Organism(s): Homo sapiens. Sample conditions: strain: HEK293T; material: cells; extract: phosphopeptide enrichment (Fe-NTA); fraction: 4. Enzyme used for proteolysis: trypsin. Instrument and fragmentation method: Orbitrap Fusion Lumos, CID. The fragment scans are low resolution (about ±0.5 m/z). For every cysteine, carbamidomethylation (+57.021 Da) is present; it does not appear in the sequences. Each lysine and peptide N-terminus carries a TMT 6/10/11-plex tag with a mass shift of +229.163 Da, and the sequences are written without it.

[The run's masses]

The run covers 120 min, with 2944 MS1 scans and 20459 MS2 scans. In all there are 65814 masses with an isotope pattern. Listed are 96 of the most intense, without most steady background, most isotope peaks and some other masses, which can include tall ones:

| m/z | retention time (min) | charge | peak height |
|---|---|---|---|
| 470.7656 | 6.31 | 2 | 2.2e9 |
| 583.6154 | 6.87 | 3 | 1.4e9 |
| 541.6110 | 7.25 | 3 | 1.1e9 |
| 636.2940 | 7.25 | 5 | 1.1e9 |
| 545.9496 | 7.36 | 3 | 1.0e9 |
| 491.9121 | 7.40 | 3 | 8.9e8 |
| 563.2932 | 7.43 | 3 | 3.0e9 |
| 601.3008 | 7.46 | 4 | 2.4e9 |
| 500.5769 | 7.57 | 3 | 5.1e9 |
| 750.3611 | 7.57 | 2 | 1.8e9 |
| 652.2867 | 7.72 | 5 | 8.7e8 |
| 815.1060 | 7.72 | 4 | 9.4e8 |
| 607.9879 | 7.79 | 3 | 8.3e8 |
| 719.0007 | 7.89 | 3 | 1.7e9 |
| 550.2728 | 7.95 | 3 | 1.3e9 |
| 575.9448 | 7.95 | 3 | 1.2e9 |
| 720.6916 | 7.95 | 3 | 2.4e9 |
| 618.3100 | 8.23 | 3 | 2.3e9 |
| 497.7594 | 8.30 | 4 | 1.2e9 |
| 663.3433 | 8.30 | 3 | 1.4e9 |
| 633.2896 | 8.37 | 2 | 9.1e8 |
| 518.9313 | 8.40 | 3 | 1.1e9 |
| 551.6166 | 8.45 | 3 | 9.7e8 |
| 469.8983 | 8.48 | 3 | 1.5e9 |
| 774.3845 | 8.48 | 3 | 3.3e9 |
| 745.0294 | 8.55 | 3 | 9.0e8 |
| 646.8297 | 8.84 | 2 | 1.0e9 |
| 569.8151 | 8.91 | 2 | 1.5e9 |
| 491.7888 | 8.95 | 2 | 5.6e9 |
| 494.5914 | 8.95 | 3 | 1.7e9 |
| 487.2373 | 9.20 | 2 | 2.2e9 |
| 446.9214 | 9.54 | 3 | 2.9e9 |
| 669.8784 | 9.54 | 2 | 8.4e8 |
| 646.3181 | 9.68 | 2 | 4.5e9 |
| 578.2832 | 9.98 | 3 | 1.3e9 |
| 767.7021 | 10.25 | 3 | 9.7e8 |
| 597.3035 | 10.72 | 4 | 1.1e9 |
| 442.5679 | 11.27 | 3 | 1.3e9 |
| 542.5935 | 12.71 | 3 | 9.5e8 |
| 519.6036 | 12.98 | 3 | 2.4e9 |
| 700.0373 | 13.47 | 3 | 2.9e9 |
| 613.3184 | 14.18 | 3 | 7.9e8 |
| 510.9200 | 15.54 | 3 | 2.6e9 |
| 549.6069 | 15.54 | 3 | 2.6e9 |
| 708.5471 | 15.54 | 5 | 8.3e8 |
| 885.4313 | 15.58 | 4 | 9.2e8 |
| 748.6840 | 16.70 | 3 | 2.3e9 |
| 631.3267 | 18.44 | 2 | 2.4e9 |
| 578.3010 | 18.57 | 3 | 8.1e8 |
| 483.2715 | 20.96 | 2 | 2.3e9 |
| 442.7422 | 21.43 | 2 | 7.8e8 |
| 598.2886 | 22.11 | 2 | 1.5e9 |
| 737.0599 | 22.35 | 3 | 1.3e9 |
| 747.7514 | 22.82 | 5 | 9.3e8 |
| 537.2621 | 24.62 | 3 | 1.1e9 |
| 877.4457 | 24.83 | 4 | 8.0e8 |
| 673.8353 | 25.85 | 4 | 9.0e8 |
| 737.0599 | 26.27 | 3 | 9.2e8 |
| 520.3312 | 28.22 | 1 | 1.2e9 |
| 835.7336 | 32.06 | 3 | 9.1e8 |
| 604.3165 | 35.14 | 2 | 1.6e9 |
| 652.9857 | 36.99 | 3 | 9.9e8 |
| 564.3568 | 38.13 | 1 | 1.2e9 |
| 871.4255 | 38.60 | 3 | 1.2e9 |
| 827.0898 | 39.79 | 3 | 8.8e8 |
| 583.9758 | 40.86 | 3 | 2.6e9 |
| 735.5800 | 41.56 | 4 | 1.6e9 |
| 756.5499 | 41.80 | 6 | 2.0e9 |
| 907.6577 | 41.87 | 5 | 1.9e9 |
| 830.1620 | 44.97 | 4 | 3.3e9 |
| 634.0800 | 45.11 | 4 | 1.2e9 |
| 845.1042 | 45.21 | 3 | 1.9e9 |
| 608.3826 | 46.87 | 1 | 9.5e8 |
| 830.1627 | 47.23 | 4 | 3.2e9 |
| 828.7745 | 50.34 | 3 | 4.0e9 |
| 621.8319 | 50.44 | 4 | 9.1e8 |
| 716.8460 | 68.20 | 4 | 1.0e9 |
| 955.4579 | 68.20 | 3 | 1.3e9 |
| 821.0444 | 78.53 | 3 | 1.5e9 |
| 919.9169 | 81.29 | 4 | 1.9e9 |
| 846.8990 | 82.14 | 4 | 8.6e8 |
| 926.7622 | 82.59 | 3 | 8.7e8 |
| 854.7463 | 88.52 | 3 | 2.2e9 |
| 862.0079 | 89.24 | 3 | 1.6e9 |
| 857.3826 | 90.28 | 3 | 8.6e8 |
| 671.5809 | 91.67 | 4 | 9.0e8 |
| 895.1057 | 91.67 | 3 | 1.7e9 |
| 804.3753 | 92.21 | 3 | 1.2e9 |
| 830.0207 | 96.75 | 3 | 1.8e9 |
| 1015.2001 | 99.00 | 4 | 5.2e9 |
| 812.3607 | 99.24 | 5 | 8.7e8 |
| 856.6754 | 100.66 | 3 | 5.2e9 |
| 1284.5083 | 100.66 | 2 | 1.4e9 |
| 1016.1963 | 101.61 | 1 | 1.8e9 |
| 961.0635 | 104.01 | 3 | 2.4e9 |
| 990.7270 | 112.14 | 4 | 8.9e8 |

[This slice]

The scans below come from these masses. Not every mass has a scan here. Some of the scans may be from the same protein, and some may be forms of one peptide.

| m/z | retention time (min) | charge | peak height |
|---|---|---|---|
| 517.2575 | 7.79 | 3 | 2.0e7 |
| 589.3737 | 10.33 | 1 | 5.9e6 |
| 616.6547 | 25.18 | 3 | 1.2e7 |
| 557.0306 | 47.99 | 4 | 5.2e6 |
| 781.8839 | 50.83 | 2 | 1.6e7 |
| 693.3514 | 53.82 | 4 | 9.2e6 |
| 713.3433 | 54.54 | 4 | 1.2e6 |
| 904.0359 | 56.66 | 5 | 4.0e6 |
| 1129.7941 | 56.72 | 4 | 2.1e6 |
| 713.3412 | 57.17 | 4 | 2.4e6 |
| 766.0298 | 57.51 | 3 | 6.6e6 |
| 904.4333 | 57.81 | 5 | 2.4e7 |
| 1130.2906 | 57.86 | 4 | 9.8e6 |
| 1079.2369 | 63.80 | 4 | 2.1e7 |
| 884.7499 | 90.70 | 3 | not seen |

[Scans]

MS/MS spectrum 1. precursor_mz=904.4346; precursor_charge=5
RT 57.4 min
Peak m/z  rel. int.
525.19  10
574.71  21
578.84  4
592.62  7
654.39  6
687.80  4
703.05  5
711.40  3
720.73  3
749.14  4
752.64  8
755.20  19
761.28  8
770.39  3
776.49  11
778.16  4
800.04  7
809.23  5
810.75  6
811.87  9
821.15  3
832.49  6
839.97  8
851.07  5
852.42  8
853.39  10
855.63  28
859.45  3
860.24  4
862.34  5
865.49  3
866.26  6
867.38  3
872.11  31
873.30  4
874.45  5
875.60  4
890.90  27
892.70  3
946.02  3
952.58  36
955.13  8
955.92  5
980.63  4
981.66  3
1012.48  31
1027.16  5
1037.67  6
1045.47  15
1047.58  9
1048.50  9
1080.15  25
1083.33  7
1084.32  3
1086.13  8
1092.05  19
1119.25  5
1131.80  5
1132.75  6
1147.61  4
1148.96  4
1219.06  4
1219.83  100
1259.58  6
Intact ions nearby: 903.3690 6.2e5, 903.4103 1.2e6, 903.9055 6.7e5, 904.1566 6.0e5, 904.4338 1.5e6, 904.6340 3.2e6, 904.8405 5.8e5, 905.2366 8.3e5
What each peak is:
  859.45 y5
  811.87 y12++
  890.90 y14++ +GT
  1012.48 y16++ +NE
  1047.58 y17++ +A
  1131.80 y19++ +PA
  1092.05 y28+++
  525.19 b8++
  1147.61 b9 +V
  574.71 b9++
  1045.47 b18++
What it could be:
#1 VVAPVESHVPESN(deam)QAQGES(ph)PAANEGTTVQHPEAPQEEK with an M+1 precursor (30%)
#2 VVAPVESHVPESNQAQGES(ph)PAANEGTTVQ(deam)HPEAPQEEK with an M+1 precursor (15%)
#3 VVAPVESHVPESNQAQGES(ph)PAAN(deam)EGTTVQHPEAPQEEK with an M+1 precursor (15%)
#4 VVAPVESHVPESNQ(deam)AQGES(ph)PAANEGTTVQHPEAPQEEK with an M+1 precursor (10%)

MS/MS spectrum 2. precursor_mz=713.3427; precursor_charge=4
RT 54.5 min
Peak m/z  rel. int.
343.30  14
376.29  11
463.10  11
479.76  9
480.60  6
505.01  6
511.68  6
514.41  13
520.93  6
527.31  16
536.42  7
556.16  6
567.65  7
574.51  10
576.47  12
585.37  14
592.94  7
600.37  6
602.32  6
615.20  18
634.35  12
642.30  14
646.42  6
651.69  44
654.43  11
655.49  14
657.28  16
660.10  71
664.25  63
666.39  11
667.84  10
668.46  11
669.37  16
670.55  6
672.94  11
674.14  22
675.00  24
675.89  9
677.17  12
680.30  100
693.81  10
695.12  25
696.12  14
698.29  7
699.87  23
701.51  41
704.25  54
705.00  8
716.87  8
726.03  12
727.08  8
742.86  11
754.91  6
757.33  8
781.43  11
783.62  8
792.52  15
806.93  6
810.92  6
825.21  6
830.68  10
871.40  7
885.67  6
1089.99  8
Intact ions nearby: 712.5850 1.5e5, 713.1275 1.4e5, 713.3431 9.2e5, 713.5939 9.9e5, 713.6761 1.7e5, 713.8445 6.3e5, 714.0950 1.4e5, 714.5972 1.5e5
What each peak is:
  376.29 y1 +K
  574.51 y3 +PT
  520.93 y6++ +ERT(ph)
  585.37 y7++ +E
  343.30 b1 +I
  527.31 b3 +PS
  757.33 b5 +TE
  871.40 b6 +N
  651.69 b10++
  657.28 y4-H3PO4
  536.42 y7-H3PO4++
  726.03 y10-H3PO4++
  1089.99 b17-H3PO4++
  600.37 a4
  742.86 b12-H3PO4++ or y17-H3PO4+++
What it could be:
#1 IPSTENSSQEIS(ph)VEERT(ph)PTK (70%)
#2 IPSTENSSQEIS(ph)VEERTPT(ph)K (25%)

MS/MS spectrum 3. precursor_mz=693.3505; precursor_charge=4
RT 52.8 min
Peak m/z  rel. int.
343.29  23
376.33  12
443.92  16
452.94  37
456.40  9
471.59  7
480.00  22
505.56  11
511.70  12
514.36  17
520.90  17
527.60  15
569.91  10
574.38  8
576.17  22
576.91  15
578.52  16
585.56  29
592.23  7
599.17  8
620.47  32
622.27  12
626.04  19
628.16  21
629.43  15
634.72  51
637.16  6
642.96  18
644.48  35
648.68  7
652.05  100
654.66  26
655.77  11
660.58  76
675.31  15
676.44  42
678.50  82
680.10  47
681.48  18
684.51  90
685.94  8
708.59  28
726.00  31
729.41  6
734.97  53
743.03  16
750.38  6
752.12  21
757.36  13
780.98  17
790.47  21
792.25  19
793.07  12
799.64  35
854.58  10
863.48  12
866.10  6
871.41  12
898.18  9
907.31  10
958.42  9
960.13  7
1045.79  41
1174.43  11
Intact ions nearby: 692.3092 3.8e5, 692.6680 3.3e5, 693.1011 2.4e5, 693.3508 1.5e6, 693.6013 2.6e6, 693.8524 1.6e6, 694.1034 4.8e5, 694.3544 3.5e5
What each peak is:
  376.33 y1 +K
  574.38 y3 +PT
  456.40 y5++ +RT(ph)
  520.90 y6++ +E
  585.56 y7++ +E
  678.50 y9++ +SV
  734.97 y10++ +I
  799.64 y11++ +E
  863.48 y12++ +Q
  907.31 y13++ +S
  343.29 b1 +I
  757.36 b5
  871.41 b6 +N
  958.42 b7 +S
  1045.79 b8 +S
  652.05 b10++ +QE
  708.59 b11++ +I
  752.12 b12++ +S
  866.10 b14++ +VE
  685.94 y10-H3PO4++
  750.38 y11-H3PO4++
  599.17 y13-H2O+++
  642.96 b10-H2O++
  729.41 a5
  854.58 y12-H2O++ or b6-NH3
What it could be:
#1 IPSTENSSQEISVEERT(ph)PTK (65%)
#2 IPSTENSSQEISVEERTPT(ph)K (30%)

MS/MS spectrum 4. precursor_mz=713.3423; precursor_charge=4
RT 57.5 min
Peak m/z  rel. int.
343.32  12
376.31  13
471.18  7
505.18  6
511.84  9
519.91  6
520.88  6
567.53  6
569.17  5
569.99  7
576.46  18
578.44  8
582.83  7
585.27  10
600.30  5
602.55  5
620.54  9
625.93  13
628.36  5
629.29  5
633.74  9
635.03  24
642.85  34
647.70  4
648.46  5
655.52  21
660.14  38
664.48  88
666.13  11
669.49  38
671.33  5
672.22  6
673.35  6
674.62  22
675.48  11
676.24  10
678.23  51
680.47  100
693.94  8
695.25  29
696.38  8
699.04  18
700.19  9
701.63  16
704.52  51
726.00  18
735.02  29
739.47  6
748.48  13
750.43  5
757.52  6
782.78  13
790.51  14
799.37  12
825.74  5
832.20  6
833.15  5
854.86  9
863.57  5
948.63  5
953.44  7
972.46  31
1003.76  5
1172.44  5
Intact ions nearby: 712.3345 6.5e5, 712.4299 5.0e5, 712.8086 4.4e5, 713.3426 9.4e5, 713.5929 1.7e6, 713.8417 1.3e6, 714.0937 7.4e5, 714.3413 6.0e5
What each peak is:
  376.31 y1 +K
  585.27 y7++
  635.03 y8++ +V
  678.23 y9++ +S
  735.02 y10++ +I
  799.37 y11++ +E
  863.57 y12++ +Q
  343.32 b1 +I
  628.36 b4 +PST
  757.52 b5 +E
  748.48 b11++
  629.29 y9-H3PO4++
  726.00 y10-H2O++
  750.43 y11-H3PO4++
  790.51 y11-H2O++
  642.85 b10-H3PO4++
  782.78 b12-H2O++
What it could be:
#1 IPSTENS(ph)SQEISVEERT(ph)PTK (35%)
#2 IPSTENS(ph)SQEISVEERTPT(ph)K (25%)
#3 IPSTENSS(ph)QEISVEERT(ph)PTK (10%)
#4 IPSTENS(ph)SQEIS(ph)VEERTPTK (10%)

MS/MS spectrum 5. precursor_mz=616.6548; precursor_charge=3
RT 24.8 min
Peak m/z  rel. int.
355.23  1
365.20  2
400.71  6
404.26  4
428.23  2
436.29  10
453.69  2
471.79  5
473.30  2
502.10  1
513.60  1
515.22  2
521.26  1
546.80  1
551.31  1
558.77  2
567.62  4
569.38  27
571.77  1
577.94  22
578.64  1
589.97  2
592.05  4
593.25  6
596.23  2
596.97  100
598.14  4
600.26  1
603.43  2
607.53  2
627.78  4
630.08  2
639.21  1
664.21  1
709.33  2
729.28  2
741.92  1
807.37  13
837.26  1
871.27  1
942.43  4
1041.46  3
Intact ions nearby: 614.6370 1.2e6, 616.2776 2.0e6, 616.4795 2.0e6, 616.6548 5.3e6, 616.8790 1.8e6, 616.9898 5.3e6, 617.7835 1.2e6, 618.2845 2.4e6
What each peak is:
  807.37 y6
  404.26 y6++
  400.71 b5++
  436.29 b6++ +A
  942.43 b7 +A
  471.79 b7++
  1041.46 b8 +V
  569.38 b9++ +P
What it could be:
#1 ELQEAAAVPTT(ph)PRR (75%)
#2 ELQEAAAVPT(ph)TPRR (15%)

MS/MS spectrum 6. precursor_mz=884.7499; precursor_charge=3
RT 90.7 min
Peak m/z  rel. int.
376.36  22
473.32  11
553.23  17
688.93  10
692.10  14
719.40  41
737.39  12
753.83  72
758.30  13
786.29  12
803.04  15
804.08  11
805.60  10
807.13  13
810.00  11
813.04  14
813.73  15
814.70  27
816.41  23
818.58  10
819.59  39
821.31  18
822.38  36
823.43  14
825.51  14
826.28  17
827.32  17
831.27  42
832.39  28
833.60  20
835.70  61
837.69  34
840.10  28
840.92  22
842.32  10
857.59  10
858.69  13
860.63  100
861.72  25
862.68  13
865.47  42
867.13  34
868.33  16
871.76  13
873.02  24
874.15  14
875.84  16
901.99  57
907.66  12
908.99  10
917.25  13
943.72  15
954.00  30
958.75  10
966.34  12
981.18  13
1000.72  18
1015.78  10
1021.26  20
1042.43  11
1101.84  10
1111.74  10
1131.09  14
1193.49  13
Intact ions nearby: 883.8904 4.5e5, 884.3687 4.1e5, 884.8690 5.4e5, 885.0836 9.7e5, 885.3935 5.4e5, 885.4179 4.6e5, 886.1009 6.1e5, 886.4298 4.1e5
What each peak is:
  692.10 y6
  821.31 y7 +E
  1021.26 y9 +SL
  1193.49 y11 +GD
  719.40 y13++ +PF
  803.04 y14++ +S(ph)
  901.99 y16++ +PT
  958.75 y17++ +I
  553.23 b3 +DHA
  737.39 b5 +PS
  816.41 b13++
  981.18 b16++ +SLE
  753.83 y14-H3PO4++
What it could be:
#1 DHAPSIPTS(ph)PFGDSLESSTELR (85%)

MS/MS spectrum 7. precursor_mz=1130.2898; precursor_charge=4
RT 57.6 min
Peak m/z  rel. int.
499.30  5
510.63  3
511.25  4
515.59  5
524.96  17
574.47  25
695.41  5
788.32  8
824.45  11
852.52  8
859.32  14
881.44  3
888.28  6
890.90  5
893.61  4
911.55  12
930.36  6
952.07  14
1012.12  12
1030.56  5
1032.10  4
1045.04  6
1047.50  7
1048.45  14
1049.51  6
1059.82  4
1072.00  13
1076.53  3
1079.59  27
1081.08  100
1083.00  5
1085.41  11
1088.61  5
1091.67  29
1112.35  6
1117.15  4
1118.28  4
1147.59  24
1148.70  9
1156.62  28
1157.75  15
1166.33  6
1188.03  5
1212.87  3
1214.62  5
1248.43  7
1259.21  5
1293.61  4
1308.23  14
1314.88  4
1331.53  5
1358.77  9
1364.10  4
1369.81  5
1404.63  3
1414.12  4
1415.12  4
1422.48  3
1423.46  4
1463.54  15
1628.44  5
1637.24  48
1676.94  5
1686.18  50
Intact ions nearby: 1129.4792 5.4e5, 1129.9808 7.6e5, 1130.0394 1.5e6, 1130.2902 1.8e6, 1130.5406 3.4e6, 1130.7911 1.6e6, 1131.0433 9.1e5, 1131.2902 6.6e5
What each peak is:
  859.32 y5
  930.36 y6 +A
  1156.62 y8 +PE
  1293.61 y9 +H
  1012.12 y16++
  1047.50 y17++ +A
  1083.00 y18++ +A
  1308.23 y22++
  1637.24 y28++
  1686.18 y29++ +P
  499.30 b3 +VVA
  695.41 b5 +PV
  824.45 b6 +E
  911.55 b7 +S
  1048.45 b8 +H
  524.96 b8++
  1147.59 b9 +V
  574.47 b9++
  788.32 b13++
  852.52 b14++ +Q
  952.07 b16++ +AQ
  1045.04 b18++ +GE
  1369.81 b24++
  1404.63 y10-NH3
  1259.21 y22-H3PO4++
  1358.77 y24-H3PO4++
  893.61 b7-H2O
  1030.56 b8-H2O
  1079.59 b19-H3PO4++
  1091.67 y29-H3PO4+++ or y28+++
  1049.51 b8 isotope
  1148.70 b9 isotope
  1157.75 y8 isotope
What it could be:
#1 VVAPVESHVPESN(deam)QAQGES(ph)PAANEGTTVQHPEAPQEEK with an M+1 precursor (80%)
#2 VVAPVESHVPESNQ(deam)AQGES(ph)PAANEGTTVQHPEAPQEEK with an M+1 precursor (10%)

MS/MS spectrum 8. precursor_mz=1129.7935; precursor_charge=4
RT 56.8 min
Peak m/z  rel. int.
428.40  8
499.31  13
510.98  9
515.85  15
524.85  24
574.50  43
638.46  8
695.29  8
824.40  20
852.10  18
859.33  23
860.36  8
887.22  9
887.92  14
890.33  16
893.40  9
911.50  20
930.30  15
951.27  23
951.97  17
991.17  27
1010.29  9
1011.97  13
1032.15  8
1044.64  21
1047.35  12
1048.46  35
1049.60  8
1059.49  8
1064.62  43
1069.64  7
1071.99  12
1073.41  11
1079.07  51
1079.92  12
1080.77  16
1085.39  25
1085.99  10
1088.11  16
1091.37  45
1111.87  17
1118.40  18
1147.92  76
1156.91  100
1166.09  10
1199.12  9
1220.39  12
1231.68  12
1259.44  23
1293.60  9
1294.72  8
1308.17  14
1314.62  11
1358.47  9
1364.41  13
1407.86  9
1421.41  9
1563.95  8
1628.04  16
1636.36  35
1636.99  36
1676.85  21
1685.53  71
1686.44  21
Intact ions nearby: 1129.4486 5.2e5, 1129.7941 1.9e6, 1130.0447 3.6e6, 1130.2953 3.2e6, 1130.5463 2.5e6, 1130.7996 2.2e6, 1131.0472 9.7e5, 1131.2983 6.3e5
What each peak is:
  859.33 y5
  930.30 y6 +A
  1059.49 y7 +E
  1293.60 y9 +HP
  1421.41 y10 +Q
  1011.97 y16++
  1308.17 y22++
  1407.86 y24++ +AQ
  1636.99 y28++
  1685.53 y29++ +P
  1156.91 y30+++ +V
  1231.68 y32+++ +SH
  428.40 b2 +VV
  499.31 b3 +A
  695.29 b5 +PV
  824.40 b6 +E
  911.50 b7 +S
  1048.46 b8 +H
  524.85 b8++
  574.50 b9++ +V
  852.10 b14++
  1044.64 b18++
  638.46 y9-H2O++
  1166.09 y20-H3PO4++
  893.40 b7-H2O
  1079.07 b19-H3PO4++
  1091.37 y29-H3PO4+++ or y28+++
  860.36 y5 isotope
  1049.60 b8 isotope
  1294.72 y9 isotope
What it could be:
#1 VVAPVESHVPESNQAQGES(ph)PAANEGTTVQHPEAPQEEK (95%)

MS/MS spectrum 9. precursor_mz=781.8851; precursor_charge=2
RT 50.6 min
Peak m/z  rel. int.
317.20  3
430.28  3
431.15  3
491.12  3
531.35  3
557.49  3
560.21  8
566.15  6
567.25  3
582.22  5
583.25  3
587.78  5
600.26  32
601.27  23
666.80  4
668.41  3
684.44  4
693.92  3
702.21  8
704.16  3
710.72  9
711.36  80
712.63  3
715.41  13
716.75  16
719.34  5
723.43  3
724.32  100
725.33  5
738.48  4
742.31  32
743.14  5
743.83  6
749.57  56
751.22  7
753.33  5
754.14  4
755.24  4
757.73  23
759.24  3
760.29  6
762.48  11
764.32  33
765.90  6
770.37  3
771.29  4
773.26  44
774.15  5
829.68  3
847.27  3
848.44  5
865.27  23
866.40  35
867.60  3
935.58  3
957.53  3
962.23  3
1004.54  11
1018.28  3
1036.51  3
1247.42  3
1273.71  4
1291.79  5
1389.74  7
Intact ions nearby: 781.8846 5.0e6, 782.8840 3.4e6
What each peak is:
  566.15 y4
  865.27 y7 +PTT
  317.20 b1 +S
  430.28 b2 +I
  531.35 b3 +T
  1273.71 b9
  848.44 y7-NH3
  600.26 b4-H3PO4
  773.26 precursor-H2O++
What it could be:
#1 SITS(ph)PTTLYDR (85%)

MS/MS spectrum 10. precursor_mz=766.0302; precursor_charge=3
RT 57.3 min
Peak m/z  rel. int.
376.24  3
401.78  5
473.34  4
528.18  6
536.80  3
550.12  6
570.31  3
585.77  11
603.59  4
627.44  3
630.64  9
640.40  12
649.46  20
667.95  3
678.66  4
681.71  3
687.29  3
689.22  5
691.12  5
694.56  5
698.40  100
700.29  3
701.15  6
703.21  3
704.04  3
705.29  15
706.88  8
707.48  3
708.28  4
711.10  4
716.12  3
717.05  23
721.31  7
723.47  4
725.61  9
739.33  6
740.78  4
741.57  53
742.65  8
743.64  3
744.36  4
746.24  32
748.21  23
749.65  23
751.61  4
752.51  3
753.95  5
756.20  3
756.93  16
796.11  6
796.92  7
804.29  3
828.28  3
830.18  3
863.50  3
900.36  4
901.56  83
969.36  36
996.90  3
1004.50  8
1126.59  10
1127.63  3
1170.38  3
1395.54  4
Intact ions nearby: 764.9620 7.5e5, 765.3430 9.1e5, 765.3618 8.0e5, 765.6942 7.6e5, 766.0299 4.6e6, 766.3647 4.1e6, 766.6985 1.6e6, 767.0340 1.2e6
What each peak is:
  748.21 y6
  1170.38 y10
  585.77 y10++
  1395.54 y12 +PQ
  698.40 y12++
  705.29 b5
  901.56 b7 +PV
  1126.59 b9 +PQ
  721.31 y7-H3PO4
  969.36 y8-NH3
  536.80 y10-H3PO4++
  687.29 b5-H2O
  725.61 b13-H3PO4++
  376.24 a2
  649.46 y12-H3PO4++ or y11++
  1127.63 b9 isotope
What it could be:
#1 SSSTLPVPQPSS(ph)APPT(ph)PTR (45%)
#2 SSSTLPVPQPS(ph)SAPPT(ph)PTR (20%)
#3 SSSTLPVPQPSS(ph)APPTPT(ph)R (15%)
#4 SSSTLPVPQPS(ph)SAPPTPT(ph)R (5%)

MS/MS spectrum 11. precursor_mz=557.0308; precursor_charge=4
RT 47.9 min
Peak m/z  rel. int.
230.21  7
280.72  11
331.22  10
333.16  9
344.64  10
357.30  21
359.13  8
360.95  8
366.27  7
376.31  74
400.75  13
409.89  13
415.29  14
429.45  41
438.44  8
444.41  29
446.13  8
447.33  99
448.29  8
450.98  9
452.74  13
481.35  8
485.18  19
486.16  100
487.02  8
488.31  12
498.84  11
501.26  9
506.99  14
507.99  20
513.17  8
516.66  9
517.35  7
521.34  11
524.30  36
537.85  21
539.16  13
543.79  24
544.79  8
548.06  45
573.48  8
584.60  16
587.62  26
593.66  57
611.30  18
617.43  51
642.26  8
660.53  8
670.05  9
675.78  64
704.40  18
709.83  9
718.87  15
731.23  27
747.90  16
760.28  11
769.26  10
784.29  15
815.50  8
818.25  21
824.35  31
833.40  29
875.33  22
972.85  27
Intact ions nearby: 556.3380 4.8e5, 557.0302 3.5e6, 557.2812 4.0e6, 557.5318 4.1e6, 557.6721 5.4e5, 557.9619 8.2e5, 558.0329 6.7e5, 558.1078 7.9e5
What each peak is:
  376.31 y1 +K
  447.33 y2 +A
  280.72 y3++ +L
  543.79 y8++
  675.78 y10++ +PS(ph)
  704.40 y11++ +G
  747.90 y12++ +S
  359.13 b1 +E
  731.23 b5
  366.27 b5++
  875.33 b7 +SG
  718.87 b12++
  769.26 b13++ +T
  833.40 b14++ +Q
  642.26 b4-H2O
  521.34 b9-H3PO4++
  670.05 b12-H3PO4++
  784.29 b14-H3PO4++
  824.35 b14-H2O++
  331.22 a1
  446.13 a2
  448.29 y2 isotope
What it could be:
#1 EDVSASGPS(ph)PEATQLAK (98%)

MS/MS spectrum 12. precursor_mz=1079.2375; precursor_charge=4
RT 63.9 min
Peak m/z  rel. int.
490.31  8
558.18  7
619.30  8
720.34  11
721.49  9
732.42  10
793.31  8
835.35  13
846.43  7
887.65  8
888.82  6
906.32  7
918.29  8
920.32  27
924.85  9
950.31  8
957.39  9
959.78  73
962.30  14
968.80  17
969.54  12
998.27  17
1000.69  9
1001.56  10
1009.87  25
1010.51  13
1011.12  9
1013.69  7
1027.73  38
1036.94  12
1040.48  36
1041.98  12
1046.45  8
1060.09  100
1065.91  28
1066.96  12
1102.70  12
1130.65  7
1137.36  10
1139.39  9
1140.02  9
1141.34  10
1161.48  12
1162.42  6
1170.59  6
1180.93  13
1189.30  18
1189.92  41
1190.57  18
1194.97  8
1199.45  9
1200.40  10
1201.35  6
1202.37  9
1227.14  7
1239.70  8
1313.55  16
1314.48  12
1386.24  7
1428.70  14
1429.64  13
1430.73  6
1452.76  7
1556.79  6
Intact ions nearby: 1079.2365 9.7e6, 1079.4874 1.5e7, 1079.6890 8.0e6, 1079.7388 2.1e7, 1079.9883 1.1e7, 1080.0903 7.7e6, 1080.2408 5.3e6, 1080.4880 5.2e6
What each peak is:
  490.31 y2 +NK
  619.30 y3 +E
  720.34 y4 +T
  906.32 y6 +AD
  1102.70 y8 +PV
  1239.70 y9 +H
  846.43 y13++
  959.78 y15++ +PE
  1009.87 y16++ +T
  793.31 y19+++ +TEE
  558.18 b3 +QIS
  998.27 b6 +YNY
  1200.40 b8 +SD
  1313.55 b9 +L
  1428.70 b10 +D
  1556.79 b11 +Q
  835.35 y5 or b5
  1139.39 y18++ or b17-H2O++
  1189.92 y19++ or b18-H2O++
  1201.35 b8 isotope
  1314.48 b9 isotope
  1429.64 b10 isotope
What it could be:
#1 QISYNYSDLDQS(ph)NVTEETPEGEEHHPVADTENK (80%)
#2 QISYNYSDLDQSNVTEET(ph)PEGEEHHPVADTENK (10%)
#3 QISYNYSDLDQSNVT(ph)EETPEGEEHHPVADTENK (10%)

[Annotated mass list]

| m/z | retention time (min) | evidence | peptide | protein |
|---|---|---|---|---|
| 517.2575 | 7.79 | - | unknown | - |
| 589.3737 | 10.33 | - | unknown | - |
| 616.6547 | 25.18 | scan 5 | ELQEAAAVPTT(ph)PRR (site uncertain) | SPEN |
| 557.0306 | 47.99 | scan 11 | EDVSASGPS(ph)PEATQLAK | SPEN |
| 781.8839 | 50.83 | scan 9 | SITS(ph)PTTLYDR | RBL2 |
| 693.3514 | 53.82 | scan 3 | IPSTENSSQEISVEERT(ph)PTK (site uncertain) | SPEN |
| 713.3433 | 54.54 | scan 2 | IPSTENSSQEIS(ph)VEERT(ph)PTK (site uncertain) | SPEN |
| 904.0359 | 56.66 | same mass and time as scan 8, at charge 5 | VVAPVESHVPESNQAQGES(ph)PAANEGTTVQHPEAPQEEK | SPEN |
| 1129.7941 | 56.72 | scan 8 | VVAPVESHVPESNQAQGES(ph)PAANEGTTVQHPEAPQEEK | SPEN |
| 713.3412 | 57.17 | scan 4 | IPSTENS(ph)SQEISVEERT(ph)PTK (only a guess) | SPEN, if the peptide is right |
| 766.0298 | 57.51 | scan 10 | SSSTLPVPQPSS(ph)APPT(ph)PTR (site uncertain) | RBL2 |
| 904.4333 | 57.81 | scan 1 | VVAPVESHVPESN(deam)QAQGES(ph)PAANEGTTVQHPEAPQEEK with an M+1 precursor (only a guess) | SPEN, if the peptide is right |
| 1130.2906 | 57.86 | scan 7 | VVAPVESHVPESN(deam)QAQGES(ph)PAANEGTTVQHPEAPQEEK with an M+1 precursor (uncertain) | SPEN |
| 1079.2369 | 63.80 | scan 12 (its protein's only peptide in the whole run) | QISYNYSDLDQS(ph)NVTEETPEGEEHHPVADTENK (site uncertain) | SERBP1 (rests on one peptide) |
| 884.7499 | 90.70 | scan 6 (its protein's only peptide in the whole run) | DHAPSIPTS(ph)PFGDSLESSTELR | MTCL1 (rests on one peptide) |

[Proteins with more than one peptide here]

- Scans 2, 3, 5, 7, 8 and 11: 4 peptides of Msx2-interacting protein (SPEN, Q96T58). These scans cover residues 1937-1950, 2151-2167, 2348-2385 and 2405-2424 of its 3664 residues. Scans 1 and 4 may belong here too.
- Scans 9 and 10: 2 peptides of Retinoblastoma-like protein 2 (RBL2, Q08999). These scans cover residues 659-669 and 971-989 of its 1139 residues.